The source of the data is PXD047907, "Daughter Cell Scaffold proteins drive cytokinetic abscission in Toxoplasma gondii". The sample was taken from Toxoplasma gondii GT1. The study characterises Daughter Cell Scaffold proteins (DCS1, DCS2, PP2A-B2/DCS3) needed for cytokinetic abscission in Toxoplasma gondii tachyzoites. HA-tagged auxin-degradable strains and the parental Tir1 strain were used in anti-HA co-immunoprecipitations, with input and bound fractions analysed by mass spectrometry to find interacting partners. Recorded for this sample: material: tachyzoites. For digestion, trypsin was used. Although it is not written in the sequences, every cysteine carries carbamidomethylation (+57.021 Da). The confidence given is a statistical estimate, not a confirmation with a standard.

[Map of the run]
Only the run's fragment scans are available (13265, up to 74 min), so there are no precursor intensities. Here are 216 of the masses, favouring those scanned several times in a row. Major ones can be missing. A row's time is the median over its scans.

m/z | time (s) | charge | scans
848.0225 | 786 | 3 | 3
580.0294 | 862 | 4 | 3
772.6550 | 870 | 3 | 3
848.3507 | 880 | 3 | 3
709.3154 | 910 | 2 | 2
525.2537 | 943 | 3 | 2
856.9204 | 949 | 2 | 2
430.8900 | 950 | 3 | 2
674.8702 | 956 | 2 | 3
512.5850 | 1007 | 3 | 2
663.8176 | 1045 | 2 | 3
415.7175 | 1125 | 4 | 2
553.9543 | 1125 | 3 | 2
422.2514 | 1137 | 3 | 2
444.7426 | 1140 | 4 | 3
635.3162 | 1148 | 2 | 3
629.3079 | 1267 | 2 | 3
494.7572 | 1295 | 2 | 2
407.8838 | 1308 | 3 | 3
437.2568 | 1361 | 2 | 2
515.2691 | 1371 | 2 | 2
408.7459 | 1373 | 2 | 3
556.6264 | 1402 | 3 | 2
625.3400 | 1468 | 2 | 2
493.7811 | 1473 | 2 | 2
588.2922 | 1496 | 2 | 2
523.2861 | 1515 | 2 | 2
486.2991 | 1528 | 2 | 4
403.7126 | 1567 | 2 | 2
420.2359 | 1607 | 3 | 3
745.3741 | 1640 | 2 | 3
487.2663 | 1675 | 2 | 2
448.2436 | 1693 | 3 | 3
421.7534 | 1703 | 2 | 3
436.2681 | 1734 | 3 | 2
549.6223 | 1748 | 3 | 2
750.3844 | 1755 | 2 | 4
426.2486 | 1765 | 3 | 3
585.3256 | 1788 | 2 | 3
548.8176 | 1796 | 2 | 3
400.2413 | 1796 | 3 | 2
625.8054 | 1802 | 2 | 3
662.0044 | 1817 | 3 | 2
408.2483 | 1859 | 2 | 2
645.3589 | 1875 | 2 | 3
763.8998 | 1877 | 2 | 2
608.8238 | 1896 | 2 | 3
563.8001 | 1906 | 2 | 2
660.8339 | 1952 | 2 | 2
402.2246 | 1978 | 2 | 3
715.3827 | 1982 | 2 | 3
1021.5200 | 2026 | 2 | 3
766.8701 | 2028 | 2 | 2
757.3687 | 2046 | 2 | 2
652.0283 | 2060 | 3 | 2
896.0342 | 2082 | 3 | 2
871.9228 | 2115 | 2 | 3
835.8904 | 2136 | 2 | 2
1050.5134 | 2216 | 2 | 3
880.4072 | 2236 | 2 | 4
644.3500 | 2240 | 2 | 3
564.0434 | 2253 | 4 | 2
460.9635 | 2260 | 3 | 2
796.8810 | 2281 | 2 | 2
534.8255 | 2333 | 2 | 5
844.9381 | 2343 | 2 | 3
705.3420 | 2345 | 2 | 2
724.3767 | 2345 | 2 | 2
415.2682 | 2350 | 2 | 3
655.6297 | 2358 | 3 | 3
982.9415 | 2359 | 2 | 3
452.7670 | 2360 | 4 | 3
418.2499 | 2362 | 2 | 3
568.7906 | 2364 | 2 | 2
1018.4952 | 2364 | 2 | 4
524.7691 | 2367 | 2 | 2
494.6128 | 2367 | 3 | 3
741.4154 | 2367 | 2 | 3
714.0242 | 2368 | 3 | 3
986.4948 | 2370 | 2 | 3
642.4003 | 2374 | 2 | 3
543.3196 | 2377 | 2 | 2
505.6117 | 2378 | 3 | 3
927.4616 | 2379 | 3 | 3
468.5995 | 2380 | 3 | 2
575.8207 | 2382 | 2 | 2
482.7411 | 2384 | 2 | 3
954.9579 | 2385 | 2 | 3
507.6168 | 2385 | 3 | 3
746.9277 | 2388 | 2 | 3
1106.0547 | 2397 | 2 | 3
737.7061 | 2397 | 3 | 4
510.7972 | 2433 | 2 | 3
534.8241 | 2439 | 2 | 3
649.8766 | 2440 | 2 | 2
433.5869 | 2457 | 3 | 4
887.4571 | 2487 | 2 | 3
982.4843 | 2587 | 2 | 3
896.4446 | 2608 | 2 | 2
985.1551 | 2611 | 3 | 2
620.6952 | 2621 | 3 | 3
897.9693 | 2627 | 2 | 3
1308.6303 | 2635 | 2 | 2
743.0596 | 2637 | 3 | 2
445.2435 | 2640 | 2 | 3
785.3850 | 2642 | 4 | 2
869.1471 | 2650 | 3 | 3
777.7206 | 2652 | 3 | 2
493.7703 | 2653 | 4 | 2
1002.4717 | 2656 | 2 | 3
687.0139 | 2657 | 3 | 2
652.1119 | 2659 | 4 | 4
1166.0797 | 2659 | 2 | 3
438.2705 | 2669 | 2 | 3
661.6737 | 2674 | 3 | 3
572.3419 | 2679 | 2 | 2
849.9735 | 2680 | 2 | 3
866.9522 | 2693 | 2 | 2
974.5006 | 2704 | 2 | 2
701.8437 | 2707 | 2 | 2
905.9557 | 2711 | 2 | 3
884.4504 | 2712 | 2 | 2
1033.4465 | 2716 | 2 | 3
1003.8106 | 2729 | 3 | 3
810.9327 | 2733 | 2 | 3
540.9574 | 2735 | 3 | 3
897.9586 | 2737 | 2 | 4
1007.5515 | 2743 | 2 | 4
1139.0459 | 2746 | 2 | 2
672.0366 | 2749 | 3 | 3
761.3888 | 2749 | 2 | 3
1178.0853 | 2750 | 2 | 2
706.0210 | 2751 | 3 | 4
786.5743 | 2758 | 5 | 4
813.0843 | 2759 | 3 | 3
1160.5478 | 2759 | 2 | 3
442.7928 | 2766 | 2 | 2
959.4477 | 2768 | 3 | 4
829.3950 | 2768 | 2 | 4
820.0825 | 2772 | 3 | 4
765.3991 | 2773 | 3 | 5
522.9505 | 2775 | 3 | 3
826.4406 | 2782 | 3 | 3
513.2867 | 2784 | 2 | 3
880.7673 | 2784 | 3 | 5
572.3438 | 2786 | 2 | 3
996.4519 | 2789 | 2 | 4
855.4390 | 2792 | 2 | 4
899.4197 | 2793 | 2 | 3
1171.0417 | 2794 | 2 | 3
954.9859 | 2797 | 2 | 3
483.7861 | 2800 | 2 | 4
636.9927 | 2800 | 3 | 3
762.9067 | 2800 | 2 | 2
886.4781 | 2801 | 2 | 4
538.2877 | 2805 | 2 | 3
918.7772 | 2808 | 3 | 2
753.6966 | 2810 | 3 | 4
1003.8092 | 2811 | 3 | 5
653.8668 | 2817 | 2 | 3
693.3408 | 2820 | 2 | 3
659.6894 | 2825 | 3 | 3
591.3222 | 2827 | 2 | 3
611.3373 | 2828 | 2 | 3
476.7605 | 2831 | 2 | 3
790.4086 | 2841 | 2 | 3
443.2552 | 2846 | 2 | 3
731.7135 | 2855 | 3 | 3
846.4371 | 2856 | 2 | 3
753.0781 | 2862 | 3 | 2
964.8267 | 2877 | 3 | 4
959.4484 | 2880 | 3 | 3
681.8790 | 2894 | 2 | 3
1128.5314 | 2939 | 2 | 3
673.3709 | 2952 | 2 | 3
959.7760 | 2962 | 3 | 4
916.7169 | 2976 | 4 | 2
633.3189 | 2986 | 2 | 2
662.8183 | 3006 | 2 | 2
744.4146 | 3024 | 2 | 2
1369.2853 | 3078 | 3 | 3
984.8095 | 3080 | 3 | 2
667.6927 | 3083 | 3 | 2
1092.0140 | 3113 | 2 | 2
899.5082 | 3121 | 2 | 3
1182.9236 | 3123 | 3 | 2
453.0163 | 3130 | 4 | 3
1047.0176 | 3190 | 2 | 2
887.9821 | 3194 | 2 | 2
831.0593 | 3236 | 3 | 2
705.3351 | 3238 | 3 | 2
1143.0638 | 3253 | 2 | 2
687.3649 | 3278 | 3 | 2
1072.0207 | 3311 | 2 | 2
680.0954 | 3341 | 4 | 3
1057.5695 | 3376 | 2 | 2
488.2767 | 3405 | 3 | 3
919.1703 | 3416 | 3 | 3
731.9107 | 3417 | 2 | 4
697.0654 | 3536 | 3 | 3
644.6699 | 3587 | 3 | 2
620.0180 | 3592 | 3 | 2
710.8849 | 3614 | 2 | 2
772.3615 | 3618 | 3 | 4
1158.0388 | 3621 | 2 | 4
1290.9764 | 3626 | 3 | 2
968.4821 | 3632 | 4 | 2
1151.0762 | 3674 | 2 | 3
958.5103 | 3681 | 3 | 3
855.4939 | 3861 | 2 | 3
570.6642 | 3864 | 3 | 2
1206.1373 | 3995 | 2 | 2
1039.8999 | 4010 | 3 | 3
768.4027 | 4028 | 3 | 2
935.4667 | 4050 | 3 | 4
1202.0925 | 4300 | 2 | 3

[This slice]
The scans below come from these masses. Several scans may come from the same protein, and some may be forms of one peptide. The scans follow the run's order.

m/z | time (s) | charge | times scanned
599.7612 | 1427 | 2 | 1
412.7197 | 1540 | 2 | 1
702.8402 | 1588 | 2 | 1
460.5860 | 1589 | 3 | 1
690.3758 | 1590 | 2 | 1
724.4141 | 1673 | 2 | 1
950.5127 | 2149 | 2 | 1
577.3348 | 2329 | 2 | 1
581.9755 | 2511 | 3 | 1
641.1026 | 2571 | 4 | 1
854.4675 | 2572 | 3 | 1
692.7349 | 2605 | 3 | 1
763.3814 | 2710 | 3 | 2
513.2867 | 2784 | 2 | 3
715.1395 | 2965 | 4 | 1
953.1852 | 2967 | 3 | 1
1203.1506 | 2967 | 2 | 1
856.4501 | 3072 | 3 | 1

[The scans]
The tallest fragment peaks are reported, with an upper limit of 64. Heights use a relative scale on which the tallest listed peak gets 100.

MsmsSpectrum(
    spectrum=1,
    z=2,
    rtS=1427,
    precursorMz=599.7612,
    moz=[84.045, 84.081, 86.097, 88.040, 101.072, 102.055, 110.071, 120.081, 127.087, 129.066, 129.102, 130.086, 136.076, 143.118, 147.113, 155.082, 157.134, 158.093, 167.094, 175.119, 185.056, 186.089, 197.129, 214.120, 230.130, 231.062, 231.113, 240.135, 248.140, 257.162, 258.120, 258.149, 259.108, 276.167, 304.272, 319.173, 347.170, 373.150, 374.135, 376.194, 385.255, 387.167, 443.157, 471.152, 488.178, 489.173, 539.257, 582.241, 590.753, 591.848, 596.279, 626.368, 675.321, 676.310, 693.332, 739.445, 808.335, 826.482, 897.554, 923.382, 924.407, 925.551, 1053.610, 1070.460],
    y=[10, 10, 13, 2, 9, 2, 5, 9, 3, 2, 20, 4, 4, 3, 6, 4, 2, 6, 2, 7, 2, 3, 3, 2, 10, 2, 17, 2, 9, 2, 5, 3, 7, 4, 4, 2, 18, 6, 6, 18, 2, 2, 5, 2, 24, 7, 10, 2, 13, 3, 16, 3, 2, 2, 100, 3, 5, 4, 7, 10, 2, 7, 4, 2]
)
Candidate: QFDDPGYGGSR (almost certain)
Source protein: DUF3228 domain-containing protein (TGGT1_203450, S7UVV0)
Ions assigned:
ion	m/z
immonium Q-NH3	84.05
immonium D	88.04
a1	101.07
immonium F	120.08
internal PG-CO	127.09
immonium Y	136.08
internal PG	155.08
y1-NH3	158.09
y1	175.12
internal DD	231.06
a2	248.14
b2-NH3	259.11
y3	319.17
y7 2+	347.17
b3-H2O	373.15
b3-NH3	374.14
y4	376.19
b4-H2O	488.18
y5	539.26
parent-H2O 2+	590.75
y6	596.28
y7-H2O	675.32
y7-NH3	676.31
y7	693.33
y9	923.38
y10	1070.46
Another precursor seems to contribute: LRGEGILSVQK, charge 2, m/z 600.36; its peaks: y1 147.11, b7 739.45, b8 826.48, b9 925.55, b10 1053.61

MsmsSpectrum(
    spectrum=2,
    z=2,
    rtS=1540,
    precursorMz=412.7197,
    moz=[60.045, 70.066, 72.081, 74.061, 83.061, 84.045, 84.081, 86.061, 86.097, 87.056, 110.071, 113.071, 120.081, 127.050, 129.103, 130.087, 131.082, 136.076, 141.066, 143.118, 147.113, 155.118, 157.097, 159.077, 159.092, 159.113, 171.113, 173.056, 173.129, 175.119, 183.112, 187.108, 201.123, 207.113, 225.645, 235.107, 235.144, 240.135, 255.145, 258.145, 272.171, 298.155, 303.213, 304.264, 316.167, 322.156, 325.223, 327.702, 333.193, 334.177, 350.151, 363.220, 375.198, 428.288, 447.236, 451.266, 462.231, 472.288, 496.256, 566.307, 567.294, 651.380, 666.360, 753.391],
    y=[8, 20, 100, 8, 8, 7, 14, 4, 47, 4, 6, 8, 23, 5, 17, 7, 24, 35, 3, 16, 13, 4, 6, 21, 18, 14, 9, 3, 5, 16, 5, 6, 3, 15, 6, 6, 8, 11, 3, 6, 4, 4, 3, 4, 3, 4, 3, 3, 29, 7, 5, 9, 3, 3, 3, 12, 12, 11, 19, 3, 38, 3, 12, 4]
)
Candidate: ASVAYWK (almost certain)
Source protein: DUF3228 domain-containing protein (TGGT1_203450, S7UVV0)
Ions assigned:
ion	m/z
immonium S	60.05
immonium V	72.08
immonium K-NH3	84.08
y1-H2O	129.10
y1-NH3	130.09
a2	131.08
immonium Y	136.08
b2-H2O	141.07
internal VA-CO	143.12
y1	147.11
b2	159.08
immonium W	159.09
internal SV-CO	159.11
internal VA	171.11
internal SV	187.11
internal AY-CO	207.11
internal AY	235.11
b3-H2O	240.14
b3	258.15
y2-NH3	316.17
internal YW-CO	322.16
y2	333.19
internal VAY	334.18
internal YW	350.15
y3	496.26
y4	567.29
y5	666.36
y6	753.39

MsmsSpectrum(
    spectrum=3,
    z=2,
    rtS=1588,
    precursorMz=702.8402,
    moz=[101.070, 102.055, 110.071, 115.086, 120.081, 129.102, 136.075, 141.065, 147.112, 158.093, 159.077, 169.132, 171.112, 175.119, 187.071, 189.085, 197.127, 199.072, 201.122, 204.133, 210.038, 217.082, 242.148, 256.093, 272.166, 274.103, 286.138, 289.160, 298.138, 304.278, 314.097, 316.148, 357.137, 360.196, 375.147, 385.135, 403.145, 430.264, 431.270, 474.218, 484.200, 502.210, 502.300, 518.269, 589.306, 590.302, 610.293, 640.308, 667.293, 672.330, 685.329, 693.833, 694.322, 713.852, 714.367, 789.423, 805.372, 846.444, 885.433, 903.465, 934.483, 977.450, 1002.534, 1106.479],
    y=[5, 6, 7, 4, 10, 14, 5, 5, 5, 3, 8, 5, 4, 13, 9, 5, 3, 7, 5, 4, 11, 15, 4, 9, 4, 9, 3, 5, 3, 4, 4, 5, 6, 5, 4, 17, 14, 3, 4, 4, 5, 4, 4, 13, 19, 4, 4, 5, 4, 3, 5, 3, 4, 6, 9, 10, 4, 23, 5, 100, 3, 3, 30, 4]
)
Candidate: ADSEVGGSLASAAGGR (almost certain)
Source protein: K Homology domain-containing protein (TGGT1_209210, S7UJE4)
Ions assigned:
ion	m/z
immonium E	102.06
y1-NH3	158.09
a2	159.08
y1	175.12
b2	187.07
internal SE-CO	189.09
internal SE-H2O	199.07
internal SL	201.12
internal SE	217.08
b3-H2O	256.09
b3	274.10
internal EVG	286.14
y3	289.16
internal SEV-H2O	298.14
internal SEV	316.15
y4	360.20
b4-H2O	385.14
b4	403.15
a5	474.22
b5-H2O	484.20
b5	502.21
y6	518.27
y7	589.31
parent-H2O 2+	693.83
parent-NH3 2+	694.32
y9	789.42
y10	846.44
y11	903.47
y12	1002.53

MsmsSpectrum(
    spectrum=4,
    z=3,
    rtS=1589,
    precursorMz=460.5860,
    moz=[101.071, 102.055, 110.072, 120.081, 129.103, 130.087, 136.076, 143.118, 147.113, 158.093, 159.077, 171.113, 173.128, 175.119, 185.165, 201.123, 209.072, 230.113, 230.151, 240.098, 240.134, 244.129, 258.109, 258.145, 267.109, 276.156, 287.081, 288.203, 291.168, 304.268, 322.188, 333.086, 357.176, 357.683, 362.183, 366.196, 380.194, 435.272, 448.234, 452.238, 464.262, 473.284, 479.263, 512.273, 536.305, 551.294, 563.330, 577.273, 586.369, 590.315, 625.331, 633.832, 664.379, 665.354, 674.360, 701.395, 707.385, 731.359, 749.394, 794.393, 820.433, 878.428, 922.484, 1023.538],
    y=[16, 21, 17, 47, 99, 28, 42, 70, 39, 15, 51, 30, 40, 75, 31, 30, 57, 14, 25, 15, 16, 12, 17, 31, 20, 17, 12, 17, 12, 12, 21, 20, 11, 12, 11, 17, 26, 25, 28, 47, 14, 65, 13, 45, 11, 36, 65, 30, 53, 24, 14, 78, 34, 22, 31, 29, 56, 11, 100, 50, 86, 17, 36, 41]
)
Candidate: ISGVTKEEFLEK (almost certain)
Source protein: DUF3228 domain-containing protein (TGGT1_203450, S7UVV0)
Ions assigned:
ion	m/z
immonium E	102.06
immonium F	120.08
y1-H2O	129.10
y1-NH3	130.09
y1	147.11
a2	173.13
b2	201.12
a3	230.15
b3-H2O	240.13
internal SGV	244.13
b3	258.15
y2	276.16
y8 2+	512.27
y4	536.31
y10 2+	590.32
y11 2+	633.83
y5	665.35
y6	794.39
y7	922.48
y8	1023.54
Another precursor seems to contribute: EHLVYSAECLR, charge 3, m/z 459.56; its peaks: y1 175.12, b2 267.11, y2 288.20, b3 380.19, y3 448.23, b4 479.26, y4 577.27

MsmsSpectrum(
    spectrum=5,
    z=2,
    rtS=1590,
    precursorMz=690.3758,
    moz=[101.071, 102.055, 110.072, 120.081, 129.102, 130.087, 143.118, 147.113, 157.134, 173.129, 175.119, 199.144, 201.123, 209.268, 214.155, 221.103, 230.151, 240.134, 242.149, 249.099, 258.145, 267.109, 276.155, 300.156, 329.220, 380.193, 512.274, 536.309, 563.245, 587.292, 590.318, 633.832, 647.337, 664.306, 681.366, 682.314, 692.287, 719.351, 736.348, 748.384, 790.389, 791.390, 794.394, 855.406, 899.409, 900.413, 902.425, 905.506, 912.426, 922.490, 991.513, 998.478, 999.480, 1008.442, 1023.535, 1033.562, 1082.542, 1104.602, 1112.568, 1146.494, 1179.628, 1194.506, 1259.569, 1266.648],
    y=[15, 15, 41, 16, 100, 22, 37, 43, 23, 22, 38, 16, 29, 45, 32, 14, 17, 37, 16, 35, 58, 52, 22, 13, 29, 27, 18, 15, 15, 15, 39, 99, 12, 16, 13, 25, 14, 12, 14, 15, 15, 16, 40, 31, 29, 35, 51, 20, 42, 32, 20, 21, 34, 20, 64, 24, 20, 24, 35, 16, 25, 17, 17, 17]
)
The same neutral mass as scan 4, in a different charge state and at about the same time. Shared peaks include that scan's y2, y4, y6, y7, y8, y8 2+, y10 2+ and y11 2+.
Candidate: ISGVTKEEFLEK (almost certain)
Source protein: DUF3228 domain-containing protein (TGGT1_203450, S7UVV0)
Ions assigned:
ion	m/z
immonium E	102.06
immonium F	120.08
y1-H2O	129.10
y1-NH3	130.09
y1	147.11
a2	173.13
b2	201.12
a3	230.15
b3-H2O	240.13
b3	258.15
y2	276.16
internal VTK	329.22
y8 2+	512.27
y4	536.31
y10 2+	590.32
y11 2+	633.83
y5-H2O	647.34
parent-H2O 2+	681.37
y6	794.39
y7	922.49
b9	991.51
y8	1023.54
b10	1104.60
y10	1179.63
y11	1266.65

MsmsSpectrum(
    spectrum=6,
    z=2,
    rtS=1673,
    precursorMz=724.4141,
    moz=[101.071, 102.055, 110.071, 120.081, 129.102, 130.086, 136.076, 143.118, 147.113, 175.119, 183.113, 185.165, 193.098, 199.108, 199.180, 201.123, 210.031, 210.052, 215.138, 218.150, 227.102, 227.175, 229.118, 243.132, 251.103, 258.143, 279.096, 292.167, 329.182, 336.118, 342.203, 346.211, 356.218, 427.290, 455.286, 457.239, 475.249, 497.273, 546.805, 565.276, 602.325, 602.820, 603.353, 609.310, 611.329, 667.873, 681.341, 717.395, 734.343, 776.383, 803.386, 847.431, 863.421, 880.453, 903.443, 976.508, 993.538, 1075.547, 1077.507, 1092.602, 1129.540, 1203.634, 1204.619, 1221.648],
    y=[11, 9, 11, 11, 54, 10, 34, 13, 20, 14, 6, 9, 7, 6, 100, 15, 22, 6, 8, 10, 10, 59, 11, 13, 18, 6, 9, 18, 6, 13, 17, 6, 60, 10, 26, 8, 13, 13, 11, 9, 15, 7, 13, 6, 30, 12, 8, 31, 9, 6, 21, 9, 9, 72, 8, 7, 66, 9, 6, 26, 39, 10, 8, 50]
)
Candidate: LIEVLYNKEQAK (almost certain)
Source protein: DJ-1 family protein (TGGT1_214290, A0A125YQ11)
Ions assigned:
ion	m/z
immonium Q	101.07
immonium E	102.06
y1-H2O	129.10
y1-NH3	130.09
immonium Y	136.08
y1	147.11
a2	199.18
y2-NH3	201.12
internal IE-CO	215.14
y2	218.15
b2	227.18
internal EV	229.12
internal IE	243.13
internal KE	258.14
y3-NH3	329.18
internal IEV	342.20
y3	346.21
b3	356.22
a4	427.29
b4	455.29
y4-H2O	457.24
y4	475.25
y8 2+	497.27
y9 2+	546.81
y10-H2O 2+	602.33
y10-NH3 2+	602.82
y5	603.35
y10 2+	611.33
y11 2+	667.87
y6	717.40
y7-NH3	863.42
y7	880.45
y8-NH3	976.51
y8	993.54
y9	1092.60
y10-H2O	1203.63
y10-NH3	1204.62
y10	1221.65

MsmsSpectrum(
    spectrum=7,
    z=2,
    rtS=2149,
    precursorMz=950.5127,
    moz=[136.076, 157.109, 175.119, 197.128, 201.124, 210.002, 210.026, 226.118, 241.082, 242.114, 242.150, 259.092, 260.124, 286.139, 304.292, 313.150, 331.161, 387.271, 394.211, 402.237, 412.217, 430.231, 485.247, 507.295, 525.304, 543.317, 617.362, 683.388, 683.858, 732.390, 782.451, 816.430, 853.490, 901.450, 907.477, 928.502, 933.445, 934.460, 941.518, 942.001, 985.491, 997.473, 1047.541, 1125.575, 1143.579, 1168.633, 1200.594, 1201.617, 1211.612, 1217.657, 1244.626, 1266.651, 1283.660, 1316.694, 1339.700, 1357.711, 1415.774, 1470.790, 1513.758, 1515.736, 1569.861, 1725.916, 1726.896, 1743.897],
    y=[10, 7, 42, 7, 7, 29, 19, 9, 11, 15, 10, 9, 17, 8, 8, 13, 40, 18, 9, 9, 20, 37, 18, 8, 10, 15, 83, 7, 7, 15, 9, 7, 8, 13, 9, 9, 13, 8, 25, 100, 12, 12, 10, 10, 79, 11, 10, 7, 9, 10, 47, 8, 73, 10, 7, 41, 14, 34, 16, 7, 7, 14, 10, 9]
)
Candidate: RAGAEVVVASVEDTEIVR (almost certain)
Source protein: DJ-1 family protein (TGGT1_214290, A0A125YQ11)
Ions assigned:
ion	m/z
y1-H2O	157.11
y1	175.12
y3	387.27
b5	485.25
y5	617.36
b7	683.39
b14-H2O 2+	683.86
y6	732.39
b8	782.45
b9	853.49
parent-NH3 2+	942.00
y9	1047.54
b12	1168.63
b13	1283.66
y13	1415.77
b15	1513.76
b17	1725.92
y17-NH3	1726.90
y17	1743.90

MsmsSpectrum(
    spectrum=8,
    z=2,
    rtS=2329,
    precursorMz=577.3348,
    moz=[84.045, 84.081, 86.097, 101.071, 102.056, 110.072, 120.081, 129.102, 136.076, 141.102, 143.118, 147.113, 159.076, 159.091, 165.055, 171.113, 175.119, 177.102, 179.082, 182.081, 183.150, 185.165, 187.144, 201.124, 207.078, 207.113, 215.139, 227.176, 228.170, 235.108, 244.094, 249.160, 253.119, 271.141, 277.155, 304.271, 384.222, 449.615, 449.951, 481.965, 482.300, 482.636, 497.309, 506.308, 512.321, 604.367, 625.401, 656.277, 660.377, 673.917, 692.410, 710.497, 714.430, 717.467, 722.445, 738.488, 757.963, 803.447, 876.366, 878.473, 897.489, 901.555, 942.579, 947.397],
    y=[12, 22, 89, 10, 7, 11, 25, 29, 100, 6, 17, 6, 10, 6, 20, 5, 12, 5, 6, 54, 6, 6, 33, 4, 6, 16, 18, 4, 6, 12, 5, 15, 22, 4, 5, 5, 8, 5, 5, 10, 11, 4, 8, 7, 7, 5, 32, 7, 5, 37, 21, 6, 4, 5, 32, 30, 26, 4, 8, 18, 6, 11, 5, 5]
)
Candidate: KIAAQLLYAY (almost certain)
Source protein: DJ-1 family protein (TGGT1_214290, A0A125YQ11)
Ions assigned:
ion	m/z
immonium Q-NH3	84.05
immonium K-NH3	84.08
immonium L/I	86.10
immonium Q	101.07
immonium Y	136.08
y1	182.08
y2-H2O	235.11
y2	253.12
internal AAQ	271.14
internal IAAQ	384.22
b5	512.32
b6	625.40
a7	710.50
b7	738.49
b8	901.56

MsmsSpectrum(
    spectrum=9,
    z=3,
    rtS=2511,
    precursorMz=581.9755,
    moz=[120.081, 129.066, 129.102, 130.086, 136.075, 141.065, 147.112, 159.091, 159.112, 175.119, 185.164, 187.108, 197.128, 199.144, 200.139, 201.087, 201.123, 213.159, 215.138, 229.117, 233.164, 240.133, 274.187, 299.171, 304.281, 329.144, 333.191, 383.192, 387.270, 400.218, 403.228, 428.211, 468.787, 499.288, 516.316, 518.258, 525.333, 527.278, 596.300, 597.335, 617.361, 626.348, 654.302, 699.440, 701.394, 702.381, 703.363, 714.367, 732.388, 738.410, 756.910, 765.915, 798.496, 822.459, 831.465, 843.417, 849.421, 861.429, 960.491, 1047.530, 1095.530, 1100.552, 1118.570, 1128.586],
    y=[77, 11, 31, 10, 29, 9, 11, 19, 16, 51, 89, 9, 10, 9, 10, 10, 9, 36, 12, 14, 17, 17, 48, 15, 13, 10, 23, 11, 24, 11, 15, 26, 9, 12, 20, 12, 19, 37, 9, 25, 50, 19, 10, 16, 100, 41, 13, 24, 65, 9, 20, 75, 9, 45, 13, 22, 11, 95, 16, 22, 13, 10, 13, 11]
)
Relative to scan 7, this peptide measures about 156.11 Da lighter. The peaks in common include that scan's y1, y3, y5, y6 and y9. Moved by the same mass: that scan's b5 to 329.14 (b4 here), b7 to 527.28 (b6 here), b8 to 626.35 (b7 here).
Candidate: AGAEVVVASVEDTEIVR (almost certain)
Source protein: DJ-1 family protein (TGGT1_214290, A0A125YQ11)
Ions assigned:
ion	m/z
b2	129.07
y1	175.12
y2	274.19
b4	329.14
y3	387.27
a5	400.22
b5	428.21
y4-NH3	499.29
y4	516.32
b6	527.28
y5	617.36
b7	626.35
y6	732.39
y7-H2O	843.42
y7	861.43
y8	960.49
y9	1047.53
y10-H2O	1100.55
y10	1118.57

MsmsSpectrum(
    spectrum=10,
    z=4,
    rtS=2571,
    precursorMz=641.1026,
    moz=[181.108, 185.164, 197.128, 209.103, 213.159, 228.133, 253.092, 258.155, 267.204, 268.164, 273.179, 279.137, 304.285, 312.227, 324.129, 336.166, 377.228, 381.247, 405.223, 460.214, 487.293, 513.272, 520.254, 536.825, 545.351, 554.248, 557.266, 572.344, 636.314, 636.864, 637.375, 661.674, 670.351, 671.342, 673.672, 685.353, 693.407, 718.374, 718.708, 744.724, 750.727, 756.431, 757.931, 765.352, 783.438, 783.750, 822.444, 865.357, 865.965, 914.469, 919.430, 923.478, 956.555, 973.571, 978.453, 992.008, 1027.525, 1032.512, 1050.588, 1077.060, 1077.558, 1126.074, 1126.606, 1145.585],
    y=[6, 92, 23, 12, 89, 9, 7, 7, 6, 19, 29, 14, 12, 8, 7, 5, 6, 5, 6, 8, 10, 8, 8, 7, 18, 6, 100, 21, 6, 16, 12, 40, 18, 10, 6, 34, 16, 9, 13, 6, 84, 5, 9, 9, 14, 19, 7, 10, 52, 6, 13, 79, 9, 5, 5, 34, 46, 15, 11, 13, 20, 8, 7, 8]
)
Candidate: VLVPVAHDSEEIEAVSIIDTLRR (almost certain)
Source protein: DJ-1 family protein (TGGT1_214290, A0A125YQ11)
Ions assigned:
ion	m/z
internal AH-CO	181.11
a2	185.16
internal VP	197.13
internal AH	209.10
b2	213.16
internal HD	253.09
internal PVA	268.16
y4 2+	273.18
b3	312.23
internal AHD	324.13
internal PVAH	405.22
y8 2+	487.29
internal PVAHD	520.25
y9 2+	536.83
y4	545.35
y10 2+	572.34
y11 2+	636.86
y17 3+	661.67
y18 3+	685.35
y12 2+	693.41
y19 3+	718.37
y19 3+ 13C	718.71
y20 3+	750.73
y6-NH3	756.43
y13 2+	757.93
y21 3+	783.75
y14 2+	822.44
y15 2+	865.97
y16-H2O 2+	914.47
y16 2+	923.48
y8-NH3	956.56
y8	973.57
y17 2+	992.01
y18 2+	1027.53
y19 2+	1077.06
y19 2+ 13C	1077.56

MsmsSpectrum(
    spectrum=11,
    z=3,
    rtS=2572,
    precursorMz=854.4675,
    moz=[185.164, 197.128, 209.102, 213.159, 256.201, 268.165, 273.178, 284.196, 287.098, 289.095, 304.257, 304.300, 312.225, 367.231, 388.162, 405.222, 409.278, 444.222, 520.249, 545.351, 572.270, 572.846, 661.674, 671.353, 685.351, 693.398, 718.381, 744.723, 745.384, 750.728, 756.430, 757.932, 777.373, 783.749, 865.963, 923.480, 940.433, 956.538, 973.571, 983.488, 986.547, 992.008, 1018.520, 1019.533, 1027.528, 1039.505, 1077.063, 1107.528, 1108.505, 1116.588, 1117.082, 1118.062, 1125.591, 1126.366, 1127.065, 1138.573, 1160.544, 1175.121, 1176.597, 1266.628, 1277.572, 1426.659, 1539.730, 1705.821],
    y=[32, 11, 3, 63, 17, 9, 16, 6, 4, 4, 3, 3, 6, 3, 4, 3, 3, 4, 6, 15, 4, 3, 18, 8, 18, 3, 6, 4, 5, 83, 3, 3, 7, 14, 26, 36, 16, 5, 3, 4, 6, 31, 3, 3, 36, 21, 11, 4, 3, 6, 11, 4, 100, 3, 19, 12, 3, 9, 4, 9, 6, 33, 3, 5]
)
The same neutral mass as scan 10, in a different charge state and at about the same time. Recurring here: scan 10's y13 2+, y15 2+, y16 2+, y17 2+, y18 2+, y19 2+, y20 3+ and y21 3+.
Candidate: VLVPVAHDSEEIEAVSIIDTLRR (almost certain)
Source protein: DJ-1 family protein (TGGT1_214290, A0A125YQ11)
Ions assigned:
ion	m/z
a2	185.16
internal VP	197.13
internal AH	209.10
b2	213.16
internal PVA	268.17
y4 2+	273.18
b3	312.23
internal VPVA	367.23
internal PVAH	405.22
b4	409.28
internal PVAHD	520.25
y4	545.35
y12 2+	693.40
b14 2+	745.38
y20 3+	750.73
y6-NH3	756.43
y13 2+	757.93
y21 3+	783.75
y15 2+	865.96
y16 2+	923.48
y8-NH3	956.54
y8	973.57
y17-NH3 2+	983.49
y17 2+	992.01
y18-H2O 2+	1018.52
y18 2+	1027.53
y19 2+	1077.06
y20-H2O 2+	1116.59
y20-NH3 2+	1117.08
y20 2+	1125.59
y21 2+	1175.12
b11	1176.60

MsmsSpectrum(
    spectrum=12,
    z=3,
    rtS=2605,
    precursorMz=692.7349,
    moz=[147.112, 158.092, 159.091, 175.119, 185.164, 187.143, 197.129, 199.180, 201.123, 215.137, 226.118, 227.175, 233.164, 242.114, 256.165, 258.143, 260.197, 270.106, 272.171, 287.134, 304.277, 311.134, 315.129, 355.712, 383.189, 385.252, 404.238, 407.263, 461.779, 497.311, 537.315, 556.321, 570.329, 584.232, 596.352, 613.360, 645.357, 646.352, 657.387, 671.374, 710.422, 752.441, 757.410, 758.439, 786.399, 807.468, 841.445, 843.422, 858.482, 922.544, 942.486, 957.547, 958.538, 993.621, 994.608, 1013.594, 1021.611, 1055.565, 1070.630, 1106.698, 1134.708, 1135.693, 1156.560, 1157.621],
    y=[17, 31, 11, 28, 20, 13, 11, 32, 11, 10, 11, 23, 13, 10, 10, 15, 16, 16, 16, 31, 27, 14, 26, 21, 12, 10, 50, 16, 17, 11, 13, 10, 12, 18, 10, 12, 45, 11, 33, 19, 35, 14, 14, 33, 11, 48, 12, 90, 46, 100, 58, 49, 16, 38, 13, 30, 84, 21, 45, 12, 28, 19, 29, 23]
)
Candidate: SALQRPVLGVLVGDTYFIK (almost certain)
Source protein: K Homology domain-containing protein (TGGT1_209210, S7UJE4)
Ions assigned:
ion	m/z
y1	147.11
y2	260.20
b4-NH3	383.19
y3	407.26
b9 2+	461.78
b5	556.32
y4	570.33
y5	671.37
b7	752.44
y6	786.40
y7	843.42
b9	922.54
y8	942.49
a10	993.62
b10	1021.61
y9	1055.57
a11	1106.70
b11	1134.71

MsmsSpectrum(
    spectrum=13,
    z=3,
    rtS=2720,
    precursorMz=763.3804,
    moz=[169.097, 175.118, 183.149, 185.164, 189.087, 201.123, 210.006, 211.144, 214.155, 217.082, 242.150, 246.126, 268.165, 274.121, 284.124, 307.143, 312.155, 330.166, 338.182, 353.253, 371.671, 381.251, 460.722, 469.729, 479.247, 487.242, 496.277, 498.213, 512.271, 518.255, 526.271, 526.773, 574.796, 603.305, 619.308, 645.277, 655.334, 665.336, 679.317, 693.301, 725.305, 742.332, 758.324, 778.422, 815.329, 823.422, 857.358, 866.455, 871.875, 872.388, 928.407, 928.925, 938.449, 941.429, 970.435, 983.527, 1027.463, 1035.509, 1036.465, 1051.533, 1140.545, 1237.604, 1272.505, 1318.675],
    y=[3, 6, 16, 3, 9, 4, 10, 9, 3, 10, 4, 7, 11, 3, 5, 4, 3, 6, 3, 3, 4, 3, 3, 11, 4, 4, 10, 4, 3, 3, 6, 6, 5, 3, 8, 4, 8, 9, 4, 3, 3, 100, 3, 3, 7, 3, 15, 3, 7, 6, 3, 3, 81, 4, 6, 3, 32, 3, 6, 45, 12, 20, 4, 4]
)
Candidate: CLGRPAPADLPLGLDPFCYR (almost certain)
Source protein: DUF3228 domain-containing protein (TGGT1_203450, S7UVV0)
Ions assigned:
ion	m/z
internal PA	169.10
y1	175.12
internal LP-CO	183.15
internal LP	211.14
a2	246.13
internal PLG	268.17
b2	274.12
internal PAD	284.12
y2	338.18
y5 2+	371.67
internal LPLG	381.25
b9-H2O 2+	460.72
b9 2+	469.73
b4	487.24
internal PLGLD	496.28
y3	498.21
b10 2+	526.27
b10 2+ 13C	526.77
b11 2+	574.80
y10 2+	619.31
y4	645.28
b6	655.33
y5-NH3	725.31
y5	742.33
b8	823.42
y6	857.36
b9	938.45
y7	970.44
y8	1027.46
b10	1051.53
y9	1140.55
y10	1237.60
b13	1318.68

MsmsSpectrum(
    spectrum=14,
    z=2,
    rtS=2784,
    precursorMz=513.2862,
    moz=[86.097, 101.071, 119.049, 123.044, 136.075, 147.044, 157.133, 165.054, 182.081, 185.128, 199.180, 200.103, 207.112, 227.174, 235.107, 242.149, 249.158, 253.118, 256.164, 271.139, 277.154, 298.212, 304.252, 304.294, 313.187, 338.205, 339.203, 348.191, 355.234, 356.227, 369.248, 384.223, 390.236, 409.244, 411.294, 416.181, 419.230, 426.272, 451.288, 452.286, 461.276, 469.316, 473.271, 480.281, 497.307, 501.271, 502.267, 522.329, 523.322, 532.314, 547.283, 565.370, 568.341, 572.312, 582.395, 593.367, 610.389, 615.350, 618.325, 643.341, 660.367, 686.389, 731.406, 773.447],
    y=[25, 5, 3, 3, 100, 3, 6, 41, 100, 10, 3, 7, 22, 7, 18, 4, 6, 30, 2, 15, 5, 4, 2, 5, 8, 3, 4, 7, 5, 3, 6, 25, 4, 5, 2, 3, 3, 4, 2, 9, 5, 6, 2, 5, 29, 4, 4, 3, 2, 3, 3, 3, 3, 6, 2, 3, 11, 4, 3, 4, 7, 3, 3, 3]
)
Relative to scan 8, this peptide measures about 128.10 Da lighter. Shared peaks include that scan's y1 and y2. Moved by the same mass: that scan's b5 to 384.22 (b4 here), b6 to 497.31 (b5 here), b7 to 610.39 (b6 here), b8 to 773.45 (b7 here).
Candidate: IAAQLLYAY (almost certain)
Source protein: DJ-1 family protein (TGGT1_214290, A0A125YQ11)
Ions assigned:
ion	m/z
immonium L/I	86.10
immonium Q	101.07
immonium Y	136.08
a2	157.13
y1	182.08
b2	185.13
internal LL-CO	199.18
internal AQ	200.10
internal LL	227.17
y2-H2O	235.11
internal QL	242.15
internal LY-CO	249.16
y2	253.12
b3	256.16
internal AAQ	271.14
internal LY	277.15
internal AQL	313.19
internal LYA	348.19
internal QLL	355.23
a4	356.23
b4	384.22
internal LLY	390.24
y3	416.18
internal AQLL	426.27
internal LLYA	461.28
b5-NH3	480.28
b5	497.31
a6	582.40
b6-NH3	593.37
b6	610.39
b7	773.45

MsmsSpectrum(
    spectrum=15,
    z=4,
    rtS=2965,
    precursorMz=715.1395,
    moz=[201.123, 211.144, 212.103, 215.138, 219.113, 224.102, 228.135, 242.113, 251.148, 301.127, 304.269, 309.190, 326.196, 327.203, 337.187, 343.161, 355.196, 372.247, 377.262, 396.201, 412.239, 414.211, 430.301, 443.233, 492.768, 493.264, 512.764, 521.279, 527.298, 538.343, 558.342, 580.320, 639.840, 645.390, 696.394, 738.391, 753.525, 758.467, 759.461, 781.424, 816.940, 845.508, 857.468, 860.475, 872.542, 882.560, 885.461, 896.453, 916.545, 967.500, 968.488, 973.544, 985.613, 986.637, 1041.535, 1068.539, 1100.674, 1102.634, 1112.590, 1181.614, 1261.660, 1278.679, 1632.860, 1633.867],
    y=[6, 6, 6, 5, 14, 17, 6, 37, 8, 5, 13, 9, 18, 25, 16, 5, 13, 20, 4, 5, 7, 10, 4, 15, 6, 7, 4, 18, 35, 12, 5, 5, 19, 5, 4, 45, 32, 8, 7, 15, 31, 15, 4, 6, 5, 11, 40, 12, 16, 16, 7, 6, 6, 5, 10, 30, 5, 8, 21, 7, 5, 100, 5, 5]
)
Candidate: HLYIPNFVGALPGSLPITADNEHLLR (almost certain)
Source protein: DUF3228 domain-containing protein (TGGT1_203450, S7UVV0)
Ions assigned:
ion	m/z
internal SL	201.12
internal IP	211.14
internal PN	212.10
internal IT	215.14
internal PGS-H2O	224.10
internal VGA	228.14
internal PGS	242.11
b2	251.15
internal LPGS	355.20
b3-H2O	396.20
b3	414.21
b7 2+	443.23
b8 2+	492.77
b9-NH3 2+	512.76
b9 2+	521.28
b4	527.30
y4	538.34
y11 2+	639.84
y12 2+	696.39
b6	738.39
y6	781.42
y15 2+	816.94
a7	857.47
b7	885.46
y7	896.45
y8	967.50
b9	1041.54
y9	1068.54
b10	1112.59
y10	1181.61
y11-NH3	1261.66
y11	1278.68
y15	1632.86
y15 13C	1633.87

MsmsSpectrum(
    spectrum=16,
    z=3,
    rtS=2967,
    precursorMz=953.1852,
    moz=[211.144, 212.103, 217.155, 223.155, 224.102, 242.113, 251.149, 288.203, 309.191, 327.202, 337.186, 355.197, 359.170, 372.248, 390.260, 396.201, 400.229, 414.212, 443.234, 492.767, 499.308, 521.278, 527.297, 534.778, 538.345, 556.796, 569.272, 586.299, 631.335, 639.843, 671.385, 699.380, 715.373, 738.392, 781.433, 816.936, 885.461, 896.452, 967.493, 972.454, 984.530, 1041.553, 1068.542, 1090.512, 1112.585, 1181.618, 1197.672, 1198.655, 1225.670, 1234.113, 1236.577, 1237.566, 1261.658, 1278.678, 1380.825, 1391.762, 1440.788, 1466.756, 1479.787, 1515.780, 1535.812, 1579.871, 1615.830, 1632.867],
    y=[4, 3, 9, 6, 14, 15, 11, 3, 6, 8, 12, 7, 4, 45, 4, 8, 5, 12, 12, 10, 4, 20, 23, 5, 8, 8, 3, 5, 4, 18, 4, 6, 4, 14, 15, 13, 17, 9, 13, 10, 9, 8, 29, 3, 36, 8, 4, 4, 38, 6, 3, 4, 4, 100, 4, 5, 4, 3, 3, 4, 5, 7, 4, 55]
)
The same neutral mass as scan 15, at another charge and at about the same time. The peaks in common include that scan's y7, y8, y9, y10, y11, y11 2+, y15 and y15 2+.
Candidate: HLYIPNFVGALPGSLPITADNEHLLR (almost certain)
Source protein: DUF3228 domain-containing protein (TGGT1_203450, S7UVV0)
Ions assigned:
ion	m/z
internal IP	211.14
internal PN	212.10
a2	223.16
internal PGS-H2O	224.10
internal PGS	242.11
b2	251.15
y2	288.20
internal LPGS	355.20
internal PNF	359.17
b3-H2O	396.20
b3	414.21
b7 2+	443.23
b8 2+	492.77
b9 2+	521.28
b4	527.30
y9 2+	534.78
y4	538.35
b10 2+	556.80
internal PNFVGA	586.30
y11-NH3 2+	631.34
y11 2+	639.84
b6	738.39
y6	781.43
y15 2+	816.94
b7	885.46
y7	896.45
y8	967.49
b8	984.53
b9	1041.55
y9	1068.54
b10	1112.59
y10	1181.62
a11	1197.67
b11	1225.67
y11-NH3	1261.66
y11	1278.68
y12	1391.76
y14	1535.81
b15	1579.87
y15-NH3	1615.83
y15	1632.87

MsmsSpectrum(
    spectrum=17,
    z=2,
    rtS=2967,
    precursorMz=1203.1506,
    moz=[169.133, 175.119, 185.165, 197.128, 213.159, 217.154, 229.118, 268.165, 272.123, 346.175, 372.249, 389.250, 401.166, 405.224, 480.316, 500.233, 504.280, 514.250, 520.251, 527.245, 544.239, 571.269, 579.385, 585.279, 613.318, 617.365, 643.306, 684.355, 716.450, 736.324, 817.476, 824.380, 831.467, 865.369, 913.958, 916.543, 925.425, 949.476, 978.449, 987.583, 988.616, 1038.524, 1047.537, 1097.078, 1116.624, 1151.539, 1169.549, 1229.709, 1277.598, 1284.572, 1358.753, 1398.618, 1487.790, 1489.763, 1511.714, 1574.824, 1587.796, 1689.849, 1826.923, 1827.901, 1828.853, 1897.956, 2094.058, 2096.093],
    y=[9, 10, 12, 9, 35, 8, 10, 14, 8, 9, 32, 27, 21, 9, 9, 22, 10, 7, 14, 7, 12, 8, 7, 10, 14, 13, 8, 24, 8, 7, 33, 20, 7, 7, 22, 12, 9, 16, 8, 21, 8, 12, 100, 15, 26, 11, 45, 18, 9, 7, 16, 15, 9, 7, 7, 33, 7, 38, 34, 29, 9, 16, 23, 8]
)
Against scan 11, this peptide measures about 156.09 Da lighter. The peaks in common include that scan's b2. Moved by the same mass, divided by the ion's charge: scan 11's y4 to 389.25 (y3 here), y8 to 817.48 (y7 here), y17 2+ to 913.96 (y16 2+ here), y18 2+ to 949.48 (y17 2+ here), y21 2+ to 1097.08 (y20 2+ here).
Candidate: VLVPVAHDSEEIEAVSIIDTLR (almost certain)
Source protein: DJ-1 family protein (TGGT1_214290, A0A125YQ11)
Ions assigned:
ion	m/z
internal VP-CO	169.13
y1	175.12
a2	185.17
internal VP	197.13
b2	213.16
internal ID	229.12
internal PVA	268.17
y3	389.25
internal PVAH	405.22
y4	504.28
internal PVAHD	520.25
b6	579.39
y5	617.37
b7	716.45
y7	817.48
b8	831.47
y16 2+	913.96
y8	916.54
y17 2+	949.48
y9	987.58
y19-H2O 2+	1038.52
b10	1047.54
y20 2+	1097.08
y10	1116.62
y11	1229.71
y12	1358.75
y13	1487.79
b14	1489.76
y14	1574.82
y15	1689.85
y16	1826.92
y17	1897.96
y19	2094.06

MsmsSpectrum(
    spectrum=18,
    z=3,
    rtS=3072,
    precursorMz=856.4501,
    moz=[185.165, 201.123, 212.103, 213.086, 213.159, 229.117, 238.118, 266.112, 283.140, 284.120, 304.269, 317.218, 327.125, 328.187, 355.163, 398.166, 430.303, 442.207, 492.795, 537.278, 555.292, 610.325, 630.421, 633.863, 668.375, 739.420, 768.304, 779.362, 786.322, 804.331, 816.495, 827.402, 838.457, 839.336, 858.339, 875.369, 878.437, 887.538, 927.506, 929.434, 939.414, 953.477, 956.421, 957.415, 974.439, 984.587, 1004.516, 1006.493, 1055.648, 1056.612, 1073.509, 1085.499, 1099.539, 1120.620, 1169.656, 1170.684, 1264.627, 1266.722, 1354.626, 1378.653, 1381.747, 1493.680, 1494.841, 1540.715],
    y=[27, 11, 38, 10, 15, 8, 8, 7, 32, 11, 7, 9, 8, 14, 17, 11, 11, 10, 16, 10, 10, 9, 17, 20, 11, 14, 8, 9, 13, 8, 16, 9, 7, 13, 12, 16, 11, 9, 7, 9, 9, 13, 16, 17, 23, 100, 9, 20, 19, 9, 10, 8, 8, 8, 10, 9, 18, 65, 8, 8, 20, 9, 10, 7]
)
Candidate: ETAAESNTAVVIDPNAPAWSIIAVK (almost certain)
Source protein: DUF3228 domain-containing protein (TGGT1_203450, S7UVV0)
Ions assigned:
ion	m/z
internal VI-CO	185.17
internal SI	201.12
internal PN	212.10
b2-H2O	213.09
internal VI	213.16
internal ID	229.12
internal PNA	283.14
b3-H2O	284.12
y3	317.22
internal VID	328.19
b4-H2O	355.16
internal DPNA	398.17
y4	430.30
internal PAWS	442.21
y9 2+	492.80
internal PAWSI	555.29
y6	630.42
y12 2+	633.86
internal PAWSII	668.38
b8-H2O	786.32
b8	804.33
y7	816.50
b9-NH3	858.34
b9	875.37
y8	887.54
b10-H2O	956.42
b10-NH3	957.42
b10	974.44
y9	984.59
b11	1073.51
y11	1169.66
y12	1266.72
y13	1381.75
y14	1494.84

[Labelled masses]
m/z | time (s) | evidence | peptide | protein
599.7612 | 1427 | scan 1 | QFDDPGYGGSR | DUF3228 domain-containing protein (S7UVV0)
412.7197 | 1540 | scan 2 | ASVAYWK | DUF3228 domain-containing protein (S7UVV0)
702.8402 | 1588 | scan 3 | ADSEVGGSLASAAGGR | K Homology domain-containing protein (S7UJE4)
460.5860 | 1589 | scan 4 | ISGVTKEEFLEK | DUF3228 domain-containing protein (S7UVV0)
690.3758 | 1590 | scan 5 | ISGVTKEEFLEK | DUF3228 domain-containing protein (S7UVV0)
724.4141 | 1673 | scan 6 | LIEVLYNKEQAK | DJ-1 family protein (A0A125YQ11)
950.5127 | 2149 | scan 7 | RAGAEVVVASVEDTEIVR | DJ-1 family protein (A0A125YQ11)
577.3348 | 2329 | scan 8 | KIAAQLLYAY | DJ-1 family protein (A0A125YQ11)
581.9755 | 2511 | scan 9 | AGAEVVVASVEDTEIVR | DJ-1 family protein (A0A125YQ11)
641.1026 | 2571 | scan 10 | VLVPVAHDSEEIEAVSIIDTLRR | DJ-1 family protein (A0A125YQ11)
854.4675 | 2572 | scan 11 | VLVPVAHDSEEIEAVSIIDTLRR | DJ-1 family protein (A0A125YQ11)
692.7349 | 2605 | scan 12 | SALQRPVLGVLVGDTYFIK | K Homology domain-containing protein (S7UJE4)
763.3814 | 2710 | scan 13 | CLGRPAPADLPLGLDPFCYR | DUF3228 domain-containing protein (S7UVV0)
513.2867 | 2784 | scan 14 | IAAQLLYAY | DJ-1 family protein (A0A125YQ11)
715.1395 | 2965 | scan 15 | HLYIPNFVGALPGSLPITADNEHLLR | DUF3228 domain-containing protein (S7UVV0)
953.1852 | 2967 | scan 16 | HLYIPNFVGALPGSLPITADNEHLLR | DUF3228 domain-containing protein (S7UVV0)
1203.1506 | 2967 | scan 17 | VLVPVAHDSEEIEAVSIIDTLR | DJ-1 family protein (A0A125YQ11)
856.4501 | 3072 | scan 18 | ETAAESNTAVVIDPNAPAWSIIAVK | DUF3228 domain-containing protein (S7UVV0)

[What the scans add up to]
- Scans 1, 2, 4, 5, 13, 15, 16 and 18: 6 peptides of DUF3228 domain-containing protein (TGGT1_203450, S7UVV0). These scans cover residues 249-291, 314-339, 385-409 and 446-452 of its 465 residues.
- Scans 3 and 12: 2 peptides of K Homology domain-containing protein (TGGT1_209210, S7UJE4). These scans cover residues 173-191 and 1289-1304 of its 1492 residues.
- Scans 6, 7, 8, 9, 10, 11, 14 and 17: 7 peptides of DJ-1 family protein (TGGT1_214290, A0A125YQ11). These scans cover residues 76-115 and 235-256 of its 256 residues.